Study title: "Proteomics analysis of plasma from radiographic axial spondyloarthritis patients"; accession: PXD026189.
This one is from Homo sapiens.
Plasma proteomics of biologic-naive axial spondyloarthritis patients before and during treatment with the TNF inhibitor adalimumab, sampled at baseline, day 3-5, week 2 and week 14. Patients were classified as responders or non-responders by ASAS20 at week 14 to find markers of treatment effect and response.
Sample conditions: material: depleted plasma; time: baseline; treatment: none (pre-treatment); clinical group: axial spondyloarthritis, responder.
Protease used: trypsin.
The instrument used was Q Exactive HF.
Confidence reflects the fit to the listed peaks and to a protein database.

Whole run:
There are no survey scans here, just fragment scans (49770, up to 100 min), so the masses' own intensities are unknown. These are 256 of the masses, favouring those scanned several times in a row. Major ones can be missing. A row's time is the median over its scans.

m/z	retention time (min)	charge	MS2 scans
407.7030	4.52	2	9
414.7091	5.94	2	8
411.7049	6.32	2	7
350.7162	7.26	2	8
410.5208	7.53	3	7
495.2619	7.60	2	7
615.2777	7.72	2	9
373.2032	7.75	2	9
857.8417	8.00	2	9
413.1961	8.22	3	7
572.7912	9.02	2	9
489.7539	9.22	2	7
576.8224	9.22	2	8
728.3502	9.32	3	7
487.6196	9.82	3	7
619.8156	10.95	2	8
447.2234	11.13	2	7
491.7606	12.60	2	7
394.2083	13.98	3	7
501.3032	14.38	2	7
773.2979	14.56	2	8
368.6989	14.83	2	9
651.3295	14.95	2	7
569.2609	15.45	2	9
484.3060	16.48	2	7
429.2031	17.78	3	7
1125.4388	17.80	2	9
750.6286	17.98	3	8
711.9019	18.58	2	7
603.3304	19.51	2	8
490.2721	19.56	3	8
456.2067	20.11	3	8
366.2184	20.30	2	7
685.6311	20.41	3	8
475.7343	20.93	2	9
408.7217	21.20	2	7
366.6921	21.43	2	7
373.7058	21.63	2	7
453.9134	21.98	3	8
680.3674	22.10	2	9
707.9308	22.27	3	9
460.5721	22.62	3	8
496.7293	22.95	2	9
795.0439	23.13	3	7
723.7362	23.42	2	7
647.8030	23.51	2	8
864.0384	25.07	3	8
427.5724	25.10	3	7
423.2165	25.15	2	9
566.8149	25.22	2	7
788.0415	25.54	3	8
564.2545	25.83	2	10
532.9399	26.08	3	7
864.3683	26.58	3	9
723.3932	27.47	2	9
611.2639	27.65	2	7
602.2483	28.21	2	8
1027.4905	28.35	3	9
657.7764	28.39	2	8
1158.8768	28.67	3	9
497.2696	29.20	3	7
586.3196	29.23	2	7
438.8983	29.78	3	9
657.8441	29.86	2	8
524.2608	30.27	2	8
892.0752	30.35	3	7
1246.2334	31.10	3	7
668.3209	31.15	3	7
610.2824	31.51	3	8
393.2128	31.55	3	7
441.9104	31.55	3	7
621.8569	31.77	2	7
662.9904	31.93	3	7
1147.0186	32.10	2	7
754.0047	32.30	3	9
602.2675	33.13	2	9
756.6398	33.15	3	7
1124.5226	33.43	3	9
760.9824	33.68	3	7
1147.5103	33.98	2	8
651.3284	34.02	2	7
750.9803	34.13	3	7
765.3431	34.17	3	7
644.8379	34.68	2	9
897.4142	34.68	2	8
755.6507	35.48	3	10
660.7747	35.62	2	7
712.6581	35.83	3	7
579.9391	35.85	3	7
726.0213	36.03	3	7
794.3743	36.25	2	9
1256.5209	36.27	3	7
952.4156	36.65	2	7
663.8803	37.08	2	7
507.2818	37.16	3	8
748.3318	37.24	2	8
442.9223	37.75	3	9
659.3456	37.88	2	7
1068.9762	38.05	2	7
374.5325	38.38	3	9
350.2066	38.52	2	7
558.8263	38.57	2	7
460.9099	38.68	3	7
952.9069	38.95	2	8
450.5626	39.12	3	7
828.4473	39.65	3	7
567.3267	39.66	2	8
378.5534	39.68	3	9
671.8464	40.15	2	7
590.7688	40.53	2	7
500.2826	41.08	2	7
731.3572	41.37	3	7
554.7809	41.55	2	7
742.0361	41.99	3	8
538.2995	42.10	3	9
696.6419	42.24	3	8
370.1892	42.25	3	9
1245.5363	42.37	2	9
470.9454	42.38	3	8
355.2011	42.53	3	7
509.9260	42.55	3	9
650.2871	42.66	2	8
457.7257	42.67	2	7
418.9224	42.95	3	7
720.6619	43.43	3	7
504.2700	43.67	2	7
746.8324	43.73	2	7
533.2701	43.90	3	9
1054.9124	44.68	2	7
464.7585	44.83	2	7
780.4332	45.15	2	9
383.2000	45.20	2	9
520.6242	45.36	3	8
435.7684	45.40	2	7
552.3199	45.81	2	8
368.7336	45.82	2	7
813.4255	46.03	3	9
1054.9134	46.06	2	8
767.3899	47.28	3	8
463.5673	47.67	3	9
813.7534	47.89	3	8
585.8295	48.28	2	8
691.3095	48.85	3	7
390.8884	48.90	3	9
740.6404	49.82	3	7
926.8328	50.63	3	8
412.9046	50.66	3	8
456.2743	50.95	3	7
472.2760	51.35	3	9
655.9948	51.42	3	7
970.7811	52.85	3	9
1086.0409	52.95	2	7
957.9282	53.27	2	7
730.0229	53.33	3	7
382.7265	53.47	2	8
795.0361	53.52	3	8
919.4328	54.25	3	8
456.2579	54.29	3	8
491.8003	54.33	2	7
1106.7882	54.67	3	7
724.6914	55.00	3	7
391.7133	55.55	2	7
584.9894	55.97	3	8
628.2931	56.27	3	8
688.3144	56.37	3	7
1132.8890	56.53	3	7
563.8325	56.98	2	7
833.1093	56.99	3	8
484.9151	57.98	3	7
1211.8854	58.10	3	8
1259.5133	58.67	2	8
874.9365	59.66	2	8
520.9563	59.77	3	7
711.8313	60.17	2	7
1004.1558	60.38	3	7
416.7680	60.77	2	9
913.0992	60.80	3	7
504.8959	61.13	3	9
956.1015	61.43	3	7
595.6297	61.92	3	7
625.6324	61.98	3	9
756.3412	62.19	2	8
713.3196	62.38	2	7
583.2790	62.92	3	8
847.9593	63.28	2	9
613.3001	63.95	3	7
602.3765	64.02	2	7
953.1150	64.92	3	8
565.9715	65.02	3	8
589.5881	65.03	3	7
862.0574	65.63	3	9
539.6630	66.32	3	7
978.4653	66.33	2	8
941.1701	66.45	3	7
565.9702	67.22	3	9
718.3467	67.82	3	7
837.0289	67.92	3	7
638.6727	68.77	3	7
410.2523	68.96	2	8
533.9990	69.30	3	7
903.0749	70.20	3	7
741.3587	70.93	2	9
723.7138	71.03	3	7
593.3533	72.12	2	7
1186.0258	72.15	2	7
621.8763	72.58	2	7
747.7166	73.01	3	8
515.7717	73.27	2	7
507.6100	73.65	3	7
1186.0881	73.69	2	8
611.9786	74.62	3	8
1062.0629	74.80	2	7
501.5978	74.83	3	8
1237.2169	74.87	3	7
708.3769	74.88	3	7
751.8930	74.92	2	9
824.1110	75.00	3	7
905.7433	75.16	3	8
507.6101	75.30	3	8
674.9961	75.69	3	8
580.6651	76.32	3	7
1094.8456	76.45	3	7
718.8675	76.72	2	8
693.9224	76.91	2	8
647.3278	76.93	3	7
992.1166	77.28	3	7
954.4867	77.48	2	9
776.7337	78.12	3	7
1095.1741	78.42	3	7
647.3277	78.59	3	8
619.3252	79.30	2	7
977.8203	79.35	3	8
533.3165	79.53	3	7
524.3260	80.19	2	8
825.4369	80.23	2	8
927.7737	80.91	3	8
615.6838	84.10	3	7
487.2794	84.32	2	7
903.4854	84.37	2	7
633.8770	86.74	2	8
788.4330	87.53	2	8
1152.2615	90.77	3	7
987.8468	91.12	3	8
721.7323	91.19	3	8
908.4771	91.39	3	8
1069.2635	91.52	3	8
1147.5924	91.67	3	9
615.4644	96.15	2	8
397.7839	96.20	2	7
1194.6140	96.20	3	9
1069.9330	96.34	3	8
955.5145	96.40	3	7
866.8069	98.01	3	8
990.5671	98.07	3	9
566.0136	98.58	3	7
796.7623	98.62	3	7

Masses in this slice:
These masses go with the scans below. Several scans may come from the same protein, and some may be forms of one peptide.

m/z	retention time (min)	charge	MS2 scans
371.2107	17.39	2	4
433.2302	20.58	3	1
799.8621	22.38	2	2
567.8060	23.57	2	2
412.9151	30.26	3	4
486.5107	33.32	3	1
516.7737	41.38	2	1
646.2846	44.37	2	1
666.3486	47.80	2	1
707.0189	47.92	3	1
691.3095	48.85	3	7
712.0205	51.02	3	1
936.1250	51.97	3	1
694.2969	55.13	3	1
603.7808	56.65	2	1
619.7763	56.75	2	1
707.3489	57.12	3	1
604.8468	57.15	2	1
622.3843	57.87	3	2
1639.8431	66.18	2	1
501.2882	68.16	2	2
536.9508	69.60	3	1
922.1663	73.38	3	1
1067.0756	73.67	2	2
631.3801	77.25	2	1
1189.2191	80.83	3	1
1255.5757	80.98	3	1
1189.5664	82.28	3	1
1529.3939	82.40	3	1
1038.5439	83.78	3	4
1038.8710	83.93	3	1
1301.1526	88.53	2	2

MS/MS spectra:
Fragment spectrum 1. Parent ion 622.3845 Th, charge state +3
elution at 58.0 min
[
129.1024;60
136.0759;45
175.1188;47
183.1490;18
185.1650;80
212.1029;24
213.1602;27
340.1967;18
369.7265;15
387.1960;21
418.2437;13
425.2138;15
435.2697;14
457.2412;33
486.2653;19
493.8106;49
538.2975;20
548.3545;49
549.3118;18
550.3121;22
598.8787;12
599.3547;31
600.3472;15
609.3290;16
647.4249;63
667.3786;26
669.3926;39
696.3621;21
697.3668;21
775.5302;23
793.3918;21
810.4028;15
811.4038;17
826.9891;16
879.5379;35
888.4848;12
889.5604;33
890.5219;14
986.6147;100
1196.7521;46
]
Sequences that fit:
- LVDGKGVPIPNKVIFIR 99%
Protein: Alpha-2-macroglobulin (A2M, P01023)
Fragment ions: 175.1188 [y_1], 185.1650 [a_2], 212.1029 [PN internal], 213.1602 [b_2], 340.1967 [PNK internal], 418.2437 [y_3-NH3], 435.2697 [y_3], 493.8106 [y_8 2+], 548.3545 [y_4], 598.8787 [y_10 2+], 647.4249 [y_5], 669.3926 [b_7], 826.9891 [y_15 2+], 889.5604 [y_7], 986.6147 [y_8], 1196.7521 [y_10]

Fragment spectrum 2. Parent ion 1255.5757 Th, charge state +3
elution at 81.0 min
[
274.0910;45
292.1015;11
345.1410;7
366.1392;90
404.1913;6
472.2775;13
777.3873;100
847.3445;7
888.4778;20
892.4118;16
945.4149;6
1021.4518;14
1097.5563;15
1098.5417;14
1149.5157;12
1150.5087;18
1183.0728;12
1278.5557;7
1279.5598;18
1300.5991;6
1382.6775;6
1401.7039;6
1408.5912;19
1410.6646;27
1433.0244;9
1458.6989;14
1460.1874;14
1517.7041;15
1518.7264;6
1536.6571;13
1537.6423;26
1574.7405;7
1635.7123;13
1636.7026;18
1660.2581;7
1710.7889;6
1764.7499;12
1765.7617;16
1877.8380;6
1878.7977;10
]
Sequences that fit:
- SQETGDLDVGGLQETDKIIEVEEEQ[+0.9840]EDPYLNDR 60%
- SQETGDLDVGGLQ[+0.9840]ETDKIIEVEEEQEDPYLNDR 20%
- something unlisted 20%
The doubt is over which residue is modified.
Protein: Fibulin-1 (FBLN1, P23142)
Fragment ions, assuming the first: 345.1410 [b_3], 404.1913 [y_3], 777.3873 [y_6], 892.4118 [y_7], 945.4149 [b_9], 1021.4518 [y_8], 1150.5087 [y_9], 1279.5598 [y_10], 1300.5991 [b_13], 1408.5912 [y_11], 1410.6646 [y_24 2+], 1460.1874 [y_25 2+], 1517.7041 [y_26 2+], 1537.6423 [y_12], 1636.7026 [y_13], 1660.2581 [y_29 2+], 1710.7889 [y_30 2+], 1765.7617 [y_14], 1878.7977 [y_15]

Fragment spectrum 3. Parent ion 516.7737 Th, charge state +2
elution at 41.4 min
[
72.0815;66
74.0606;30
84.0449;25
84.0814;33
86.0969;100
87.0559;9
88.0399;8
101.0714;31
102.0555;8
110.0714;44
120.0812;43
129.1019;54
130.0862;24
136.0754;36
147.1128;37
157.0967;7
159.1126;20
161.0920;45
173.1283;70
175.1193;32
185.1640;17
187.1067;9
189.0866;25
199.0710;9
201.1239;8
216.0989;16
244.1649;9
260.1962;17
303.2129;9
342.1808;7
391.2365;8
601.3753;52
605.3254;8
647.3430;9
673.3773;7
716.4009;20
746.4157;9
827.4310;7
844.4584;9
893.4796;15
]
Sequences that fit:
- TSQDPLMIK 99%
Protein: Vitamin K-dependent protein Z (PROZ, P22891)
Fragment ions: 74.0606 [a_1], 84.0449 [immonium Q-NH3], 84.0814 [immonium K-NH3], 86.0969 [immonium L/I], 88.0399 [immonium D], 101.0714 [immonium Q], 129.1019 [y_1-H2O], 130.0862 [y_1-NH3], 147.1128 [y_1], 161.0920 [a_2], 189.0866 [b_2], 260.1962 [y_2], 391.2365 [y_3], 601.3753 [y_5], 716.4009 [y_6], 827.4310 [y_7-NH3], 844.4584 [y_7]

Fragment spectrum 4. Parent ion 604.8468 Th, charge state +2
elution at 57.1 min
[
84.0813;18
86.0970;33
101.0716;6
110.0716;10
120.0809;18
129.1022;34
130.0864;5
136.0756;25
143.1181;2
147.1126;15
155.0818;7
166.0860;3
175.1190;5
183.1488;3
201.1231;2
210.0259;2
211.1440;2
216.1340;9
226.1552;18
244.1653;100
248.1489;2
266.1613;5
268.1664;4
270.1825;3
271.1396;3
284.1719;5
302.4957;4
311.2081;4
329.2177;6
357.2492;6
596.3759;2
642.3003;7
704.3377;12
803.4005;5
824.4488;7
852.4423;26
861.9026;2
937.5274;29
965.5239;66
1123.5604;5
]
Sequences that fit:
- Q[-17.0265]RLC[+57.0215]TPLLPK 35%
- something unlisted 65%
Protein: Properdin (CFP, P27918), if the peptide is right
Fragment ions: 84.0813 [immonium K-NH3], 86.0970 [immonium L/I], 129.1022 [y_1-H2O], 130.0864 [y_1-NH3], 147.1126 [y_1], 183.1488 [PL-CO internal], 211.1440 [PL internal], 226.1552 [y_2-H2O], 244.1653 [y_2], 357.2492 [y_3], 642.3003 [b_5], 824.4488 [a_7], 852.4423 [b_7], 937.5274 [a_8], 965.5239 [b_8]

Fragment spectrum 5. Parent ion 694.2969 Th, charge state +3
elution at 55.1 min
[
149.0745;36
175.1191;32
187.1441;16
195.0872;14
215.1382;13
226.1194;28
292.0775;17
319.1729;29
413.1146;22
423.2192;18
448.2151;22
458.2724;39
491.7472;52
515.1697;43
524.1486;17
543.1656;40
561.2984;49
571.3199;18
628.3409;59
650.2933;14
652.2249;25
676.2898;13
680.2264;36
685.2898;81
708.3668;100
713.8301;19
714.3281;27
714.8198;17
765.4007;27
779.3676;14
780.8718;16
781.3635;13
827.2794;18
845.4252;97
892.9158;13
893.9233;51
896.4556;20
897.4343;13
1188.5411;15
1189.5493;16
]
Sequences that fit:
- M[+15.9949]C[+47.9847]PQLQQYEMHGPEGLR 35%
- something unlisted 65%
Protein: Alpha-2-macroglobulin (A2M, P01023), if the peptide is right
Fragment ions: 175.1191 [y_1], 524.1486 [b_4], 571.3199 [y_5], 628.3409 [y_6], 650.2933 [y_11-NH3 2+], 713.8301 [y_12-H2O 2+], 714.3281 [y_12-NH3 2+], 765.4007 [y_7], 1188.5411 [y_10], 1189.5493 [y_10 isotope]

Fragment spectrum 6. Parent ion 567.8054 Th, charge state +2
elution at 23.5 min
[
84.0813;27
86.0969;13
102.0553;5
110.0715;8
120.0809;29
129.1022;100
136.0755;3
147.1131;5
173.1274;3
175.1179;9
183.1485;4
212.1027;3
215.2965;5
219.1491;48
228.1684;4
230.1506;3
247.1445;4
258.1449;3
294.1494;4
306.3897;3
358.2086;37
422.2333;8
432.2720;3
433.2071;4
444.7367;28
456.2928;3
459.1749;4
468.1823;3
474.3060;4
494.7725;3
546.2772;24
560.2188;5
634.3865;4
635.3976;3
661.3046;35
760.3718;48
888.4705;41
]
Sequences that fit:
- FVKVDSHFR 99%
Protein: Alpha-2-macroglobulin (A2M, P01023) (or a close relative)
Fragment ions: 84.0813 [immonium K-NH3], 110.0715 [immonium H], 120.0809 [immonium F], 175.1179 [y_1], 219.1491 [a_2], 228.1684 [VK internal], 247.1445 [b_2], 358.2086 [b_3-NH3], 444.7367 [y_7 2+], 456.2928 [b_4-H2O], 474.3060 [b_4], 546.2772 [y_4], 661.3046 [y_5], 760.3718 [y_6], 888.4705 [y_7]

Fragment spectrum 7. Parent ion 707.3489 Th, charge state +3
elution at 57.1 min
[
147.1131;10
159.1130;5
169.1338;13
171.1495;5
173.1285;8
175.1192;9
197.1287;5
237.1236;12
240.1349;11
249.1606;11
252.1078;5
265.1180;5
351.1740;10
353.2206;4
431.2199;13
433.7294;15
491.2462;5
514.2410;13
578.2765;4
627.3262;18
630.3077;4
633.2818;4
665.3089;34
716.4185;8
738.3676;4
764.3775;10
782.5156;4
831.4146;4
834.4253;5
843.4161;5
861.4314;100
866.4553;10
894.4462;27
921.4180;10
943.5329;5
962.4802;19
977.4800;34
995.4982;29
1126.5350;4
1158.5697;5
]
Sequences that fit:
- HNVYIN[-17.0265]GITYTPVSSTNEK 70%
- something unlisted 30%
Protein: Alpha-2-macroglobulin (A2M, P01023), if the peptide is right
Fragment ions: 147.1131 [y_1], 169.1338 [PV-CO internal], 197.1287 [PV internal], 237.1236 [y_4-H2O 2+], 252.1078 [b_2], 265.1180 [TY internal], 351.1740 [b_3], 431.2199 [y_8 2+], 491.2462 [y_4], 514.2410 [b_4], 578.2765 [y_5], 627.3262 [b_5], 630.3077 [b_11 2+], 665.3089 [y_6], 764.3775 [y_7], 843.4161 [y_8-H2O], 861.4314 [y_8], 866.4553 [a_8], 894.4462 [b_8], 962.4802 [y_9], 977.4800 [b_9-H2O], 995.4982 [b_9], 1158.5697 [b_10]

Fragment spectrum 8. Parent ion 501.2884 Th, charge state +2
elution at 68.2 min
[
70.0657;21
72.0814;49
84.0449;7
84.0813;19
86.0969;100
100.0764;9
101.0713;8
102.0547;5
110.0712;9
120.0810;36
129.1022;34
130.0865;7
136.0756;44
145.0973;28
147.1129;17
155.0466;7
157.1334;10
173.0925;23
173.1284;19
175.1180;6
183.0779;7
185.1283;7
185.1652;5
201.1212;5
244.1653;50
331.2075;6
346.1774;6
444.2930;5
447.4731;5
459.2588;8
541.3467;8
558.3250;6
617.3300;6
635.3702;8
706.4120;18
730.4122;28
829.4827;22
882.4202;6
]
Sequences that fit:
- ATVLN[-17.0265]YLPK 70%
- something unlisted 30%
Protein: Alpha-2-macroglobulin (A2M, P01023) (or a close relative), if the peptide is right
Fragment ions: 70.0657 [immonium P], 72.0814 [immonium V], 84.0813 [immonium K-NH3], 86.0969 [immonium L/I], 129.1022 [y_1-H2O], 130.0865 [y_1-NH3], 136.0756 [immonium Y], 145.0973 [a_2], 147.1129 [y_1], 173.0925 [b_2], 244.1653 [y_2], 617.3300 [y_5], 730.4122 [y_6], 829.4827 [y_7]

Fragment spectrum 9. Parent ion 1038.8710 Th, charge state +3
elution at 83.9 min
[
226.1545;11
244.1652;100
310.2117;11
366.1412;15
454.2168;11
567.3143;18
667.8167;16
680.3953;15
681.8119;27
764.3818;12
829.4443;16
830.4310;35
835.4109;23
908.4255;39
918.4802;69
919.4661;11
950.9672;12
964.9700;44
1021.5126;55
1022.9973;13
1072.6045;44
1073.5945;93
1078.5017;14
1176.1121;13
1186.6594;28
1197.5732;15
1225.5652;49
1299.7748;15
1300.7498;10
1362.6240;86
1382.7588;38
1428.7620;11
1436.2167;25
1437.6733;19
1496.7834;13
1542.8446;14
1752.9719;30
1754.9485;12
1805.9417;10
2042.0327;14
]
Sequences that fit:
- FRVVSMDENFHPLNELIPLVYIQ[+0.9840]DPK 85%
- something unlisted 15%
Protein: Alpha-2-macroglobulin (A2M, P01023)
Fragment ions: 226.1545 [y_2-H2O], 244.1652 [y_2], 310.2117 [PLV internal], 567.3143 [PLNEL internal], 680.3953 [PLNELI internal], 681.8119 [b_11 2+], 764.3818 [y_6], 835.4109 [b_7], 908.4255 [b_15 2+], 964.9700 [b_16 2+], 1021.5126 [b_17 2+], 1073.5945 [y_9], 1078.5017 [b_9], 1176.1121 [b_20 2+], 1186.6594 [y_10], 1197.5732 [a_10], 1225.5652 [b_10], 1362.6240 [b_11], 1436.2167 [b_24 2+], 1542.8446 [y_13], 1752.9719 [y_15], 2042.0327 [b_17]

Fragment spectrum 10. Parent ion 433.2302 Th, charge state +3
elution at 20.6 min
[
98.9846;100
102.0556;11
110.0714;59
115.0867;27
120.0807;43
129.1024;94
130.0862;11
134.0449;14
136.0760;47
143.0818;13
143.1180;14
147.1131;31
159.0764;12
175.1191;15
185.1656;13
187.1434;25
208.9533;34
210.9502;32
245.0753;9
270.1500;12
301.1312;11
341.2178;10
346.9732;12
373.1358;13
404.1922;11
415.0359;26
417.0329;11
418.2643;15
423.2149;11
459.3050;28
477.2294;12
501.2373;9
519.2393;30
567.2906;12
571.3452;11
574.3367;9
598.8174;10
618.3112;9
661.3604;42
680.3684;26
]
Sequences that fit:
- TGTHGLLVKQED 99%
Protein: Alpha-2-macroglobulin (A2M, P01023)
Fragment ions: 102.0556 [immonium E], 110.0714 [immonium H], 134.0449 [y_1], 159.0764 [b_2], 245.0753 [y_2-H2O], 373.1358 [y_3-H2O], 501.2373 [y_4-H2O], 519.2393 [y_4], 567.2906 [b_6], 598.8174 [y_11 2+], 618.3112 [y_5], 680.3684 [b_7]

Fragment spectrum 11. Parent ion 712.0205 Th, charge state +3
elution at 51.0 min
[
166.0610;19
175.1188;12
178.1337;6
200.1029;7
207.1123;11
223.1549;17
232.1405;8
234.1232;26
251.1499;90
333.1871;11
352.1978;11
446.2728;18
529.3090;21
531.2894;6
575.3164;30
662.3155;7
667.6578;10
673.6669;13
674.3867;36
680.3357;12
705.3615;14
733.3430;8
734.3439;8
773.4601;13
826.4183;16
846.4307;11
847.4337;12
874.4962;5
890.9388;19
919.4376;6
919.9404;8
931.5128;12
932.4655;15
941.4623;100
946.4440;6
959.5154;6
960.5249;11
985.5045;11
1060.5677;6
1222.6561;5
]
Sequences that fit:
- LHTEAQIQEEGTVVELTGR with an aluminium ion in place of three protons (+23.958 Da); the site is not settled 90%
Protein: Alpha-2-macroglobulin (A2M, P01023)
Fragment ions: 175.1188 [y_1], 200.1029 [AQ internal], 223.1549 [a_2], 232.1405 [y_2], 251.1499 [b_2], 333.1871 [y_3], 352.1978 [b_3], 446.2728 [y_4], 575.3164 [y_5], 662.3155 [b_6-H2O], 674.3867 [y_6], 680.3357 [b_6], 773.4601 [y_7], 874.4962 [y_8], 931.5128 [y_9], 1060.5677 [y_10]

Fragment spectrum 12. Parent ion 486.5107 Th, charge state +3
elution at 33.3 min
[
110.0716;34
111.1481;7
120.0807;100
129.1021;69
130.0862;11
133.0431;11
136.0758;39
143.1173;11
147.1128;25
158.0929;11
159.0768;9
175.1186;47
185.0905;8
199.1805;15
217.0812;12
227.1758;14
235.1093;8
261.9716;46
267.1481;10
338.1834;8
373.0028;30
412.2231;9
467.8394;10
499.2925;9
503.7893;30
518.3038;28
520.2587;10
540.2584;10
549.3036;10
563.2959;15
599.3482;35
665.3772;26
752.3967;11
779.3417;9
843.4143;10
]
Sequences that fit: unknown

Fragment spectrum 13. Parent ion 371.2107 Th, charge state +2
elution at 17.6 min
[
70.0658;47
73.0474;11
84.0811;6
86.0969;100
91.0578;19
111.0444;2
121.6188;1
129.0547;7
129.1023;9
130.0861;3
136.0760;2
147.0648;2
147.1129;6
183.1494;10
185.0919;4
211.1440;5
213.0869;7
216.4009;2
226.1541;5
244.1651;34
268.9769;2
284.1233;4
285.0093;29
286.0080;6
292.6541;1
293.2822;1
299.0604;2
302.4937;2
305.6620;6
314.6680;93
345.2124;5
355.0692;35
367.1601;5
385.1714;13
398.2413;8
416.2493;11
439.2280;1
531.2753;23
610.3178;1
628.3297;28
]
Sequences that fit:
- IPEASPK 90%
Protein: Ninein (NIN, Q8N4C6)
Fragment ions: 70.0658 [immonium P], 84.0811 [immonium K-NH3], 86.0969 [immonium L/I], 129.1023 [y_1-H2O], 130.0861 [y_1-NH3], 147.1129 [y_1], 183.1494 [a_2], 185.0919 [SP internal], 211.1440 [b_2], 226.1541 [y_2-H2O], 244.1651 [y_2], 305.6620 [y_6-H2O 2+], 314.6680 [y_6 2+], 385.1714 [PEAS internal], 531.2753 [y_5], 610.3178 [y_6-H2O], 628.3297 [y_6]

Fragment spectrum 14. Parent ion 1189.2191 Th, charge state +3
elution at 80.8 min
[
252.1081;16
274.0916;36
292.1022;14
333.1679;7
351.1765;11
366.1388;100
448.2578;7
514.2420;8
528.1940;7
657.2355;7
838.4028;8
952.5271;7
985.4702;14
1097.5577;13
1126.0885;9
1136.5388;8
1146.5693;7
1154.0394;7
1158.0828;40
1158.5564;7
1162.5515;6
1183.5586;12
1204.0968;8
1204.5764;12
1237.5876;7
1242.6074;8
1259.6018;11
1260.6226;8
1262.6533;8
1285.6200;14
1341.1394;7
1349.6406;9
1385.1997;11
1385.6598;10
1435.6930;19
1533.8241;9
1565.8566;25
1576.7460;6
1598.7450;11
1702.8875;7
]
Sequences that fit:
- HNVYIN[-17.0265]GITYTPVSSTNEKDM[+15.9949]YSFLEDMGLK 30%
- something unlisted 70%
Protein: Alpha-2-macroglobulin (A2M, P01023), if the peptide is right
Fragment ions: 252.1081 [b_2], 333.1679 [b_3-H2O], 351.1765 [b_3], 448.2578 [y_4], 514.2420 [b_4], 1154.0394 [y_20 2+], 1158.5564 [b_10], 1259.6018 [b_11]

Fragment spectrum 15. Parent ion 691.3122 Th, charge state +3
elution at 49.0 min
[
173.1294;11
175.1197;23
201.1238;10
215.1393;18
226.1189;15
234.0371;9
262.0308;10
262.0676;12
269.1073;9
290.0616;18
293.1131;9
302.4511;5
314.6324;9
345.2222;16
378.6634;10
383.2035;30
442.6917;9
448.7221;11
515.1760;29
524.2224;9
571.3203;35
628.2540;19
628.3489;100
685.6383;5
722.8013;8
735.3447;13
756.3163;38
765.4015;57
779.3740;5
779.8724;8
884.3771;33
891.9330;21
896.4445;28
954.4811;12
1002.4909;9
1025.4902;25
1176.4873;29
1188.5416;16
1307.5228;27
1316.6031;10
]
Sequences that fit: none found

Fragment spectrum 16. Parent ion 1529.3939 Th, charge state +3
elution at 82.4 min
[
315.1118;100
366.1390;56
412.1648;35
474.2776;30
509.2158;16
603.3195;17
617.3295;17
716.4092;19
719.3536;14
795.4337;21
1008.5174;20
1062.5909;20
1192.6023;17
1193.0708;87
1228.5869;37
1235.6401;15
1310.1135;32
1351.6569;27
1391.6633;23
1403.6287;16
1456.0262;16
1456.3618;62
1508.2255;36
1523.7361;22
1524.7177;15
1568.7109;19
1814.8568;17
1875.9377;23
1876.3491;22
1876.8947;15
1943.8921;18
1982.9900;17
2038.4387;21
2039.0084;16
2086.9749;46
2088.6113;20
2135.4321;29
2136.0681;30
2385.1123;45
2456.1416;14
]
Sequences that fit:
- LLTM[+15.9949]AGIFDC[+57.0215]W[+3.9949]EPPEGGDVLYSYTIITVDSC[+57.0215]KGLSDIHHR 30%
- something unlisted 70%
Protein: Abasic site processing protein HMCES (HMCES, Q96FZ2), if the peptide is right
Fragment ions: 603.3195 [b_6], 716.4092 [b_7], 1062.5909 [y_9], 1508.2255 [y_27-NH3 2+], 1523.7361 [y_13], 2385.1123 [b_21]

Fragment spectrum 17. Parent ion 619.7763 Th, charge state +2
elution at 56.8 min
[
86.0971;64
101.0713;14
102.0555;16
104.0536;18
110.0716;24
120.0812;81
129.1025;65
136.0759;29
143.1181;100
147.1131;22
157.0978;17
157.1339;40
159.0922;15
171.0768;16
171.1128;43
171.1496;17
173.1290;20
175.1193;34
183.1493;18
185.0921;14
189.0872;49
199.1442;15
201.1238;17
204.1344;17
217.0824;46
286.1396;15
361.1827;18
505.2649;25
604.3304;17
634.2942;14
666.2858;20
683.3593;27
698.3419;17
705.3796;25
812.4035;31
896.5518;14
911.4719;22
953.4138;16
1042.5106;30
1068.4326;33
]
Sequences that fit:
- AVDTW[+31.9898]SWGER 50%
- AVDTWSW[+31.9898]GER 40%
The doubt is over which residue is modified.
Protein: Galectin-3-binding protein (LGALS3BP, Q08380)
Fragment ions, assuming the first: 102.0555 [immonium E], 143.1181 [a_2], 159.0922 [immonium W], 171.1128 [b_2], 175.1193 [y_1], 286.1396 [b_3], 361.1827 [y_3], 634.2942 [y_5], 953.4138 [y_7], 1068.4326 [y_8]

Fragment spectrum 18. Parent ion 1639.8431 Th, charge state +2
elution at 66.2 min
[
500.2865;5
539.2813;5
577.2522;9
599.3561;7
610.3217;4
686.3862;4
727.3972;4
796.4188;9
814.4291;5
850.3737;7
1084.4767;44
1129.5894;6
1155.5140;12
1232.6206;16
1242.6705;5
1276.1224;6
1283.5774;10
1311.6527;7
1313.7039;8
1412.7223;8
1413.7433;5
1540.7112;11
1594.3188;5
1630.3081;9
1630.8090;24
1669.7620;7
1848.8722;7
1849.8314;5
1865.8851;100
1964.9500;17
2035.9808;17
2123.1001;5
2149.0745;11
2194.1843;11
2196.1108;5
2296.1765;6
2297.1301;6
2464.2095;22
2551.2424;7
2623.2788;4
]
Sequences that fit:
- VSVQLEASPAFLAVPVEKEQAPHC[+57.0215]IC[+57.0215]ANGR isolated at M+1 90%
Protein: Alpha-2-macroglobulin (A2M, P01023)
Fragment ions: 500.2865 [PAFLA internal], 577.2522 [y_5], 599.3561 [PAFLAV internal], 727.3972 [b_7], 796.4188 [b_8-H2O], 814.4291 [b_8], 850.3737 [y_7], 1084.4767 [y_9], 1129.5894 [b_11], 1155.5140 [y_10], 1232.6206 [y_22 2+], 1242.6705 [b_12], 1276.1224 [y_23 2+], 1283.5774 [y_11], 1311.6527 [y_24 2+], 1313.7039 [b_13], 1540.7112 [y_13], 1630.3081 [p-H2O 2+], 1630.8090 [p-NH3 2+], 1669.7620 [y_14], 1848.8722 [y_16-NH3], 1865.8851 [y_16], 1964.9500 [y_17], 2035.9808 [y_18], 2123.1001 [b_20], 2149.0745 [y_19], 2194.1843 [b_21], 2296.1765 [y_20], 2464.2095 [y_22], 2551.2424 [y_23]

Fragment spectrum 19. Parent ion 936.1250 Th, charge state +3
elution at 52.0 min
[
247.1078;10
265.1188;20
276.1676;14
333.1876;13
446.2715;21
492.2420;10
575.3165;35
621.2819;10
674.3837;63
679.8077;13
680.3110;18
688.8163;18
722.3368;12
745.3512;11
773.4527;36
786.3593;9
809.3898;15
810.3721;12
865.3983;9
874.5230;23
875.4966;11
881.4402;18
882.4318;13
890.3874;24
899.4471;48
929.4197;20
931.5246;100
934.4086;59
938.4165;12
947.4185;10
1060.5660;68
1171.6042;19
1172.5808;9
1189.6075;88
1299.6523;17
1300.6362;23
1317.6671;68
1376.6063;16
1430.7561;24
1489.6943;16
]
Compared with scan 11, this peptide measures about 672.31 Da heavier. The peaks in common include that scan's y_3, y_4, y_5, y_6, y_7, y_9 and y_10.
Sequences that fit:
- EYEM[+15.9949]KLHTEAQIQEEGTVVELTGR 99%
Protein: Alpha-2-macroglobulin (A2M, P01023)
Fragment ions: 265.1188 [a_2], 333.1876 [y_3], 446.2715 [y_4], 575.3165 [y_5], 674.3837 [y_6], 679.8077 [b_11-H2O 2+], 680.3110 [b_11-NH3 2+], 688.8163 [b_11 2+], 745.3512 [b_12 2+], 773.4527 [y_7], 809.3898 [b_13 2+], 810.3721 [b_6], 865.3983 [b_14-NH3 2+], 929.4197 [b_7-H2O], 931.5246 [y_9], 938.4165 [b_15 2+], 947.4185 [b_7], 1060.5660 [y_10], 1171.6042 [y_11-H2O], 1172.5808 [y_11-NH3], 1189.6075 [y_11], 1299.6523 [y_12-H2O], 1300.6362 [y_12-NH3], 1317.6671 [y_12], 1376.6063 [b_11], 1430.7561 [y_13], 1489.6943 [b_12]

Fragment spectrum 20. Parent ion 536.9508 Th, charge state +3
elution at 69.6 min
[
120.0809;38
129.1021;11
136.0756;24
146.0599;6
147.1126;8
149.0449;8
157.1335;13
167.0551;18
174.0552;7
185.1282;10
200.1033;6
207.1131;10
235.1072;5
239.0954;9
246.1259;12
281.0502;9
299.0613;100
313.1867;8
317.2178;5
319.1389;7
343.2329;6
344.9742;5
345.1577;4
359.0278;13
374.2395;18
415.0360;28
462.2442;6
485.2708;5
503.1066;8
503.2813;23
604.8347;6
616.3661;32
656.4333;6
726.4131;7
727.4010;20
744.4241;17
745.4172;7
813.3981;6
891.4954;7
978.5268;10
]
Sequences that fit:
- IAQW[+3.9949]QSFQLEGGLK 85%
- something unlisted 15%
Protein: Alpha-2-macroglobulin (A2M, P01023)
Fragment ions: 120.0809 [immonium F], 129.1021 [y_1-H2O], 147.1126 [y_1], 157.1335 [a_2], 185.1282 [b_2], 200.1033 [AQ internal], 207.1131 [SF-CO internal], 235.1072 [SF internal], 313.1867 [b_3], 317.2178 [y_3], 319.1389 [QW[+3.9949] internal], 374.2395 [y_4], 485.2708 [y_5-H2O], 503.2813 [y_5], 616.3661 [y_6], 726.4131 [y_7-H2O], 727.4010 [y_7-NH3], 744.4241 [y_7], 891.4954 [y_8], 978.5268 [y_9]

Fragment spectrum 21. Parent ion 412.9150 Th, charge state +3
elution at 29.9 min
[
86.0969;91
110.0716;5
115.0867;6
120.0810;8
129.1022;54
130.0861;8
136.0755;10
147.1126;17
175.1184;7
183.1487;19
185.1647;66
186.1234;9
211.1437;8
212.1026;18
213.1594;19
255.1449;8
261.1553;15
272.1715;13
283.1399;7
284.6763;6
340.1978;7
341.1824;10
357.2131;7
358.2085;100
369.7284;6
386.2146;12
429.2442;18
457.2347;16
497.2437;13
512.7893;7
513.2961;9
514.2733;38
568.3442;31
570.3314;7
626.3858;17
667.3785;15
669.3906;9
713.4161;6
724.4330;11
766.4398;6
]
Compared with scan 1, this peptide measures about 628.41 Da lighter. Shared peaks include scan 1's b_2 and b_7. Shifted by that mass, divided by the ion's charge: scan 1's y_7 to 261.1553 (y_2 here), y_8 to 358.2085 (y_3 here), y_10 to 568.3442 (y_5 here), y_10 2+ to 284.6763 (y_5 2+ here), y_15 2+ to 512.7893 (y_10 2+ here).
Sequences that fit:
- LVDGKGVPIPNK 99%
Protein: Alpha-2-macroglobulin (A2M, P01023) (or a close relative)
Fragment ions: 86.0969 [immonium L/I], 129.1022 [y_1-H2O], 130.0861 [y_1-NH3], 147.1126 [y_1], 183.1487 [PI-CO internal], 185.1647 [a_2], 186.1234 [GK internal], 211.1437 [PI internal], 212.1026 [PN internal], 213.1594 [b_2], 261.1553 [y_2], 284.6763 [y_5 2+], 340.1978 [y_3-H2O], 341.1824 [y_3-NH3], 358.2085 [y_3], 512.7893 [y_10 2+], 513.2961 [b_5], 568.3442 [y_5], 669.3906 [b_7], 724.4330 [y_7], 766.4398 [b_8]

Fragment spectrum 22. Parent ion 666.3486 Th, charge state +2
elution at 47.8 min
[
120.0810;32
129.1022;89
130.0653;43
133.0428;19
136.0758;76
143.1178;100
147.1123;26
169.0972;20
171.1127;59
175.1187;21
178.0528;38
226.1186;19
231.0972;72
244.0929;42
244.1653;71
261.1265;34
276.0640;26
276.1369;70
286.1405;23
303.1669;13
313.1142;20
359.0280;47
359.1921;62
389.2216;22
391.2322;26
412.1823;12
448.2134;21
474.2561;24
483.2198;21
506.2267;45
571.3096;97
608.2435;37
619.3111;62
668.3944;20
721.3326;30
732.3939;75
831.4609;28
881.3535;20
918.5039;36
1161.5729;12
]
Sequences that fit:
- AVDQSVLLM[+15.9949]KPD 99%
Protein: Alpha-2-macroglobulin (A2M, P01023)
Fragment ions: 143.1178 [a_2], 171.1127 [b_2], 231.0972 [y_2], 286.1405 [b_3], 359.1921 [y_3], 389.2216 [LM[+15.9949]K internal], 483.2198 [b_5-H2O], 506.2267 [y_4], 619.3111 [y_5], 668.3944 [y_6-CH4SO], 732.3939 [y_6], 831.4609 [y_7], 918.5039 [y_8], 1161.5729 [y_10]

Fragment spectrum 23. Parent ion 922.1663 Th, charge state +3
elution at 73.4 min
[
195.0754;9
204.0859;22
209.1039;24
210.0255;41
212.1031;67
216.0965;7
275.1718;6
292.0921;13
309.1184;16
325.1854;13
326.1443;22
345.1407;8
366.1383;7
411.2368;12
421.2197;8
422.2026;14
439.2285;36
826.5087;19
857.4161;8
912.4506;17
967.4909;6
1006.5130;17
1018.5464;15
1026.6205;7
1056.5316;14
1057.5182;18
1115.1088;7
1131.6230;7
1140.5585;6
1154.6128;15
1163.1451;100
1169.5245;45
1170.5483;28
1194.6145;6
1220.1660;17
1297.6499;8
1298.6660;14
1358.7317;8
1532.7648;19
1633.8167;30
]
Sequences that fit:
- NPNLPPETVDSLKNILTSNNIDVKK isolated at M+1 40%
- NPNLPPETVDSLKN[+0.9840]ILTSNNIDVKK 15%
- something unlisted 45%
Either deamidation, or the instrument picked a heavier isotope.
Protein: Apolipoprotein D (APOD, P05090), if the peptide is right
Fragment ions, assuming the first: 195.0754 [b_2-NH3], 212.1031 [b_2], 309.1184 [b_3-NH3], 325.1854 [PNL internal], 326.1443 [b_3], 421.2197 [b_4-H2O], 422.2026 [b_4-NH3], 439.2285 [b_4], 1018.5464 [y_9], 1131.6230 [y_10], 1154.6128 [y_21-NH3 2+], 1163.1451 [y_21 2+]

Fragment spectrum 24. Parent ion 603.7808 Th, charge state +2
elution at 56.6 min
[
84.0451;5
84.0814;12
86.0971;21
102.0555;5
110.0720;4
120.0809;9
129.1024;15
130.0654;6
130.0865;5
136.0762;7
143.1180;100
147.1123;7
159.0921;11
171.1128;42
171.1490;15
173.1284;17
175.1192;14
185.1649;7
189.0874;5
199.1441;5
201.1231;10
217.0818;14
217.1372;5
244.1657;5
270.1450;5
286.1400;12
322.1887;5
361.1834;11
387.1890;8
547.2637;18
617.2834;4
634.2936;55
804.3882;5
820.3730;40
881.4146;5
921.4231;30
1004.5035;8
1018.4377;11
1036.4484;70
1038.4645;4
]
Sequences that fit:
- AVDTWSWGER 99%
Protein: Galectin-3-binding protein (LGALS3BP, Q08380)
Fragment ions: 84.0451 [immonium E-H2O], 102.0555 [immonium E], 143.1180 [a_2], 159.0921 [immonium W], 171.1128 [b_2], 175.1192 [y_1], 189.0874 [DT-CO internal], 217.0818 [DT internal], 286.1400 [b_3], 361.1834 [y_3], 387.1890 [b_4], 547.2637 [y_4], 634.2936 [y_5], 820.3730 [y_6], 921.4231 [y_7], 1018.4377 [y_8-H2O], 1036.4484 [y_8]

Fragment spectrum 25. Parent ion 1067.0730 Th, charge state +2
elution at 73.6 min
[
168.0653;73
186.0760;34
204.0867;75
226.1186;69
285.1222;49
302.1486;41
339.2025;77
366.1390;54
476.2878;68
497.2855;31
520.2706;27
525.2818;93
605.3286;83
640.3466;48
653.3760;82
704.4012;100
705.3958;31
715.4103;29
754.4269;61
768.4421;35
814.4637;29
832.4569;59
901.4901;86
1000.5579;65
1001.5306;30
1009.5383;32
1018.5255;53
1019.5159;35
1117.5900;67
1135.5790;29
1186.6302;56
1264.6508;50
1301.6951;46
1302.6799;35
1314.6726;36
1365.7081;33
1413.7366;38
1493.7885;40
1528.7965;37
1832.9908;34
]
Sequences that fit:
- ALKYEVQGEVFTKPQLWP 99%
Protein: C-reactive protein (CRP, P02741)
Fragment ions: 302.1486 [y_2], 339.2025 [PQL internal], 476.2878 [b_4], 525.2818 [y_4-H2O], 605.3286 [b_5], 640.3466 [y_5], 704.4012 [b_6], 768.4421 [y_6], 832.4569 [b_7], 1009.5383 [b_17 2+], 1018.5255 [b_9], 1117.5900 [b_10], 1264.6508 [b_11], 1301.6951 [y_11], 1365.7081 [b_12], 1493.7885 [b_13], 1528.7965 [y_13]

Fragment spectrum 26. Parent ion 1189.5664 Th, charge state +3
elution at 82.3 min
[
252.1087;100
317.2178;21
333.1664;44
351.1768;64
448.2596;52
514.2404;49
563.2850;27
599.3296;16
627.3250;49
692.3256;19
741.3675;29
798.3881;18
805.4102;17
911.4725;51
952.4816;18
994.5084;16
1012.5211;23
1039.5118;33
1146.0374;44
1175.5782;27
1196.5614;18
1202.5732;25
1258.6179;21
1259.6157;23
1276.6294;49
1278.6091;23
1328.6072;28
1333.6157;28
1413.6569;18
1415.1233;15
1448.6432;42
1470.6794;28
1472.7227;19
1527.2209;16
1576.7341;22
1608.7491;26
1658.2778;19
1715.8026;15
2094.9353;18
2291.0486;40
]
Sequences that fit:
- HNVYINGITYTPVSSTNEKDMYSFLEDMGLK 99%
Protein: Alpha-2-macroglobulin (A2M, P01023)
Fragment ions: 252.1087 [b_2], 317.2178 [y_3], 333.1664 [b_3-H2O], 351.1768 [b_3], 448.2596 [y_4], 514.2404 [b_4], 563.2850 [y_5], 599.3296 [a_5], 627.3250 [b_5], 692.3256 [y_6], 741.3675 [b_6], 798.3881 [b_7], 805.4102 [y_7], 911.4725 [b_8], 952.4816 [y_8], 994.5084 [b_9-H2O], 1012.5211 [b_9], 1039.5118 [y_9], 1146.0374 [y_20 2+], 1175.5782 [b_10], 1196.5614 [y_21 2+], 1202.5732 [y_10], 1258.6179 [b_11-H2O], 1259.6157 [b_11-H2O isotope], 1276.6294 [b_11], 1328.6072 [y_23 2+], 1333.6157 [y_11], 1413.6569 [y_25 2+], 1448.6432 [y_12], 1470.6794 [y_26 2+], 1527.2209 [y_27 2+], 1576.7341 [y_13], 1608.7491 [y_28 2+], 1658.2778 [y_29 2+], 2094.9353 [y_18], 2291.0486 [y_20]

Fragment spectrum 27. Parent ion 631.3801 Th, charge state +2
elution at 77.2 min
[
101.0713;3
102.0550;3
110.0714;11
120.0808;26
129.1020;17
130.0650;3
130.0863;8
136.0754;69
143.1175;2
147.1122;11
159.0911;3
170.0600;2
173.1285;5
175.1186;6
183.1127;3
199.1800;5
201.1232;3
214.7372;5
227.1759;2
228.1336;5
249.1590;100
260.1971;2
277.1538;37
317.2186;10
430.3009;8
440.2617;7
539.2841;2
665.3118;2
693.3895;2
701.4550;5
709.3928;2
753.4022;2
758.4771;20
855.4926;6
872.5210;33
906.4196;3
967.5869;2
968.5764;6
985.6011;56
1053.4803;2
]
Sequences that fit:
- YILNGGTLLGLK 99%
Protein: Alpha-2-macroglobulin (A2M, P01023)
Fragment ions: 129.1020 [y_1-H2O], 130.0863 [y_1-NH3], 136.0754 [immonium Y], 147.1122 [y_1], 199.1800 [IL-CO internal], 227.1759 [IL internal], 228.1336 [LN internal], 249.1590 [a_2], 260.1971 [y_2], 277.1538 [b_2], 317.2186 [y_3], 430.3009 [y_4], 701.4550 [y_7], 758.4771 [y_8], 855.4926 [y_9-NH3], 872.5210 [y_9], 967.5869 [y_10-H2O], 968.5764 [y_10-NH3], 985.6011 [y_10]

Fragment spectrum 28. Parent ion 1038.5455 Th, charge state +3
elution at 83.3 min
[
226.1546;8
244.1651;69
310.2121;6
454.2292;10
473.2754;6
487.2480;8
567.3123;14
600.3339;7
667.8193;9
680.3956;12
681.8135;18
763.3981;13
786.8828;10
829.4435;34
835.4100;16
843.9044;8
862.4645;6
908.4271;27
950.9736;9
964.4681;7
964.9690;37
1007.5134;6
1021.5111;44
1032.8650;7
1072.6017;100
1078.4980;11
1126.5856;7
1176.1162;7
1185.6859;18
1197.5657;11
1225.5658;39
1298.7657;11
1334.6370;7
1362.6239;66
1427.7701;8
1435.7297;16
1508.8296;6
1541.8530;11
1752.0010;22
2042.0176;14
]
Against scan 9, the neutral mass is about 0.98 Da lighter. Shared peaks include scan 9's b_11, b_11 2+, b_15 2+, b_16 2+, b_17, b_17 2+, b_20 2+ and y_2. Moved by the same mass, divided by the ion's charge: that scan's b_24 2+ to 1435.7297, y_6 to 763.3981, y_9 to 1072.6017, y_10 to 1185.6859, y_13 to 1541.8530.
Sequences that fit:
- FRVVSMDENFHPLNELIPLVYIQDPK 99%
Protein: Alpha-2-macroglobulin (A2M, P01023)
Fragment ions: 226.1546 [y_2-H2O], 244.1651 [y_2], 310.2121 [PLV internal], 454.2292 [PLNE internal], 473.2754 [PLVY internal], 487.2480 [y_4], 567.3123 [PLNEL internal], 600.3339 [y_5], 680.3956 [PLNELI internal], 681.8135 [b_11 2+], 763.3981 [y_6], 786.8828 [b_13 2+], 835.4100 [b_7], 843.9044 [b_14 2+], 862.4645 [y_7], 908.4271 [b_15 2+], 964.9690 [b_16 2+], 1021.5111 [b_17 2+], 1032.8650 [p-NH3 3+], 1072.6017 [y_9], 1078.4980 [b_9], 1126.5856 [b_19 2+], 1176.1162 [b_20 2+], 1185.6859 [y_10], 1197.5657 [a_10], 1225.5658 [b_10], 1298.7657 [y_11], 1334.6370 [a_11], 1362.6239 [b_11], 1435.7297 [b_24 2+], 1541.8530 [y_13], 1752.0010 [y_15], 2042.0176 [b_17]

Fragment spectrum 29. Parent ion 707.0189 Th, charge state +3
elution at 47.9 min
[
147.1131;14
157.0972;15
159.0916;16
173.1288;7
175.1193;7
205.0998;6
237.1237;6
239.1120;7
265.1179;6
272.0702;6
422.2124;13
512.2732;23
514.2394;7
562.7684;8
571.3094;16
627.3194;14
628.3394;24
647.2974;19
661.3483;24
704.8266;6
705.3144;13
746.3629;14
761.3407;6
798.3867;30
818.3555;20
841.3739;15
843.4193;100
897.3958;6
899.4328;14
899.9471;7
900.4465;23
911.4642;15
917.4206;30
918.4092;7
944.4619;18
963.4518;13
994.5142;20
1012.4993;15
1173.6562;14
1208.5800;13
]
Sequences that fit:
- HNVYINGITYTPVSST[-18.0106]NEK 30%
- HNVYINGITYTPVS[-18.0106]STNEK 25%
- HNVYINGITYTPVSS[-18.0106]TNEK 25%
- HNVYINGITYTPVSSTNE[-18.0106]K 15%
The doubt is over which residue is modified.
Protein: Alpha-2-macroglobulin (A2M, P01023)
Fragment ions, assuming the first: 147.1131 [y_1], 237.1237 [y_4 2+], 265.1179 [TY internal], 422.2124 [y_8 2+], 514.2394 [b_4], 627.3194 [b_5], 647.2974 [y_6], 661.3483 [y_12 2+], 746.3629 [y_7], 798.3867 [b_7], 843.4193 [y_8], 911.4642 [b_8], 944.4619 [y_9], 994.5142 [b_9-H2O], 1208.5800 [y_11]

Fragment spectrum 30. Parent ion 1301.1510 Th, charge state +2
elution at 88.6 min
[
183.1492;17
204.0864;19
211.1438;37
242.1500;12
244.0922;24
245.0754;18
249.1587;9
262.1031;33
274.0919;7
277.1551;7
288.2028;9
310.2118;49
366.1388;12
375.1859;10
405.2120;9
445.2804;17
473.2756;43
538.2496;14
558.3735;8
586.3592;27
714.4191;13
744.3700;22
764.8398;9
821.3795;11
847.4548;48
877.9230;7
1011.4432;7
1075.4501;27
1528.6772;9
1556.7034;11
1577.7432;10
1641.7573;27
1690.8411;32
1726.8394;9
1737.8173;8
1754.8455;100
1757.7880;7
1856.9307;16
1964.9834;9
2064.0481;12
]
Sequences that fit:
- VVSM[+15.9949]DENFHPLNELIPLVYIQD 90%
Protein: Alpha-2-macroglobulin (A2M, P01023)
Fragment ions: 183.1492 [PL-CO internal], 211.1438 [PL internal], 242.1500 [IQ internal], 244.0922 [y_2-H2O], 245.0754 [y_2-NH3], 249.1587 [YI-CO internal], 262.1031 [y_2], 277.1551 [YI internal], 310.2118 [PLV internal], 375.1859 [y_3], 405.2120 [YIQ internal], 473.2756 [PLVY internal], 538.2496 [y_4], 586.3592 [PLVYI internal], 714.4191 [PLVYIQ internal], 764.8398 [b_13 2+], 821.3795 [b_14 2+], 847.4548 [y_7], 877.9230 [b_15 2+], 1075.4501 [b_9], 1528.6772 [b_13], 1641.7573 [b_14], 1690.8411 [b_15-CH4SO], 1726.8394 [a_15], 1737.8173 [b_15-NH3], 1754.8455 [b_15], 1964.9834 [b_17], 2064.0481 [b_18]

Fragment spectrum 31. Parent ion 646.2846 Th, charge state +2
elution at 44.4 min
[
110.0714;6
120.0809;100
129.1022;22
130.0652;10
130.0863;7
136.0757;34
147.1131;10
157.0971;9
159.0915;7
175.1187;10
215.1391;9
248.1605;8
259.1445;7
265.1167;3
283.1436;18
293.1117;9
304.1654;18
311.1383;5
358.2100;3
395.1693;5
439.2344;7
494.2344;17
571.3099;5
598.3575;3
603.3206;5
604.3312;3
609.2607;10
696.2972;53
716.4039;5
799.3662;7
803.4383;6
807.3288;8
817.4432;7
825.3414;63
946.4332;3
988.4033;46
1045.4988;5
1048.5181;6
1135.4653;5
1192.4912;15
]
Sequences that fit:
- VGFYESDVM[+31.9898]GR 90%
Protein: Alpha-2-macroglobulin (A2M, P01023)
Fragment ions: 120.0809 [immonium F], 129.1022 [a_2], 136.0757 [immonium Y], 157.0971 [b_2], 175.1187 [y_1], 265.1167 [YE-CO internal], 283.1436 [FY-CO internal], 293.1117 [YE internal], 304.1654 [b_3], 311.1383 [FY internal], 395.1693 [y_3], 494.2344 [y_4], 609.2607 [y_5], 696.2972 [y_6], 807.3288 [y_7-H2O], 825.3414 [y_7], 988.4033 [y_8], 1135.4653 [y_9], 1192.4912 [y_10]

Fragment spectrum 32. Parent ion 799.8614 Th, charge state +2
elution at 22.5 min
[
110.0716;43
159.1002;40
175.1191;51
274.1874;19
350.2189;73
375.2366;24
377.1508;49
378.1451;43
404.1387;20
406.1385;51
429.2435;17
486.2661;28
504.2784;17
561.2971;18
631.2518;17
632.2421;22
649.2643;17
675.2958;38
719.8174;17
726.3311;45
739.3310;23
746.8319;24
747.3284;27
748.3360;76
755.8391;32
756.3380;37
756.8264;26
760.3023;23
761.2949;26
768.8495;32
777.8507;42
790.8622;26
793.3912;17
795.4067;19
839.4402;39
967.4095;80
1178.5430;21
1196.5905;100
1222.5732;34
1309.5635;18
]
Sequences that fit:
- LVHVEEPHTETVR and an iron(III) ion in place of three protons (+52.911 Da), position not fixed by the fragments 90%
Protein: Alpha-2-macroglobulin (A2M, P01023)
Fragment ions: 110.0716 [immonium H], 175.1191 [y_1], 274.1874 [y_2], 350.2189 [b_3], 375.2366 [y_3], 486.2661 [y_4-H2O], 504.2784 [y_4], 790.8622 [p-H2O 2+], 839.4402 [y_7]

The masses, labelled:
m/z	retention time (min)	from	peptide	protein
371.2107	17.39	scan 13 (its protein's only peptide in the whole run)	IPEASPK	NIN (rests on one peptide)
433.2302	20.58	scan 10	TGTHGLLVKQED	A2M
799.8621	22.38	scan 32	LVHVEEPHTETVR, carrying an iron(III) ion in place of three protons (+52.911 Da) at an undetermined site	A2M
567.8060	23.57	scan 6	FVKVDSHFR	A2M (or a close relative)
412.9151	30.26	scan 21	LVDGKGVPIPNK	A2M (or a close relative)
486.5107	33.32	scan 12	no label	-
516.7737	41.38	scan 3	TSQDPLMIK	PROZ
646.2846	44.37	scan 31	VGFYESDVM[+31.9898]GR	A2M
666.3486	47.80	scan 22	AVDQSVLLM[+15.9949]KPD	A2M
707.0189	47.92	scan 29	HNVYINGITYTPVSST[-18.0106]NEK (site uncertain)	A2M
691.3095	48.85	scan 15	no label	-
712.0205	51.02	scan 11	LHTEAQIQEEGTVVELTGR plus an aluminium ion in place of three protons (+23.958 Da), site not determined	A2M
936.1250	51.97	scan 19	EYEM[+15.9949]KLHTEAQIQEEGTVVELTGR	A2M
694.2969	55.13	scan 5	M[+15.9949]C[+47.9847]PQLQQYEMHGPEGLR (only a guess)	A2M, if the peptide is right
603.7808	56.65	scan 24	AVDTWSWGER	LGALS3BP
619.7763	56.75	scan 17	AVDTW[+31.9898]SWGER (site uncertain)	LGALS3BP
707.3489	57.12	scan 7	HNVYIN[-17.0265]GITYTPVSSTNEK (uncertain)	A2M, if the peptide is right
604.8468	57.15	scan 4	Q[-17.0265]RLC[+57.0215]TPLLPK (only a guess)	CFP, if the peptide is right
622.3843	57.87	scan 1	LVDGKGVPIPNKVIFIR	A2M
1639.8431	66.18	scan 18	VSVQLEASPAFLAVPVEKEQAPHC[+57.0215]IC[+57.0215]ANGR isolated at M+1	A2M
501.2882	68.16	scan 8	ATVLN[-17.0265]YLPK (uncertain)	A2M (or a close relative), if the peptide is right
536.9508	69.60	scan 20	IAQW[+3.9949]QSFQLEGGLK	A2M
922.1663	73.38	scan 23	NPNLPPETVDSLKNILTSNNIDVKK isolated at M+1 (only a guess)	APOD, if the peptide is right
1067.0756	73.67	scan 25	ALKYEVQGEVFTKPQLWP	CRP
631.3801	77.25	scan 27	YILNGGTLLGLK	A2M
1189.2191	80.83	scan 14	HNVYIN[-17.0265]GITYTPVSSTNEKDM[+15.9949]YSFLEDMGLK (only a guess)	A2M, if the peptide is right
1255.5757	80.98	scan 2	SQETGDLDVGGLQETDKIIEVEEEQ[+0.9840]EDPYLNDR (site uncertain)	FBLN1
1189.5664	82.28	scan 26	HNVYINGITYTPVSSTNEKDMYSFLEDMGLK	A2M
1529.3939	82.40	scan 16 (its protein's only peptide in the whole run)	LLTM[+15.9949]AGIFDC[+57.0215]W[+3.9949]EPPEGGDVLYSYTIITVDSC[+57.0215]KGLSDIHHR (only a guess)	HMCES, if the peptide is right (rests on one peptide)
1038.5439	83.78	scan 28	FRVVSMDENFHPLNELIPLVYIQDPK	A2M
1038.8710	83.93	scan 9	FRVVSMDENFHPLNELIPLVYIQ[+0.9840]DPK	A2M
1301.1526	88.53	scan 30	VVSM[+15.9949]DENFHPLNELIPLVYIQD	A2M

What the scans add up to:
- Scans 1, 6, 9, 10, 11, 18, 19, 20, 21, 22, 26, 27, 28, 29, 30, 31 and 32: 16 peptides of Alpha-2-macroglobulin (A2M, P01023). These scans cover residues 146-171, 175-188, 315-338, 352-360, 371-387, 480-491, 508-519, 599-610, 646-676, 705-715, 720-732 and 824-853 of its 1474 residues. 2 of the peptides could also come from a close relative. Scans 5, 7, 8 and 14 may belong here too.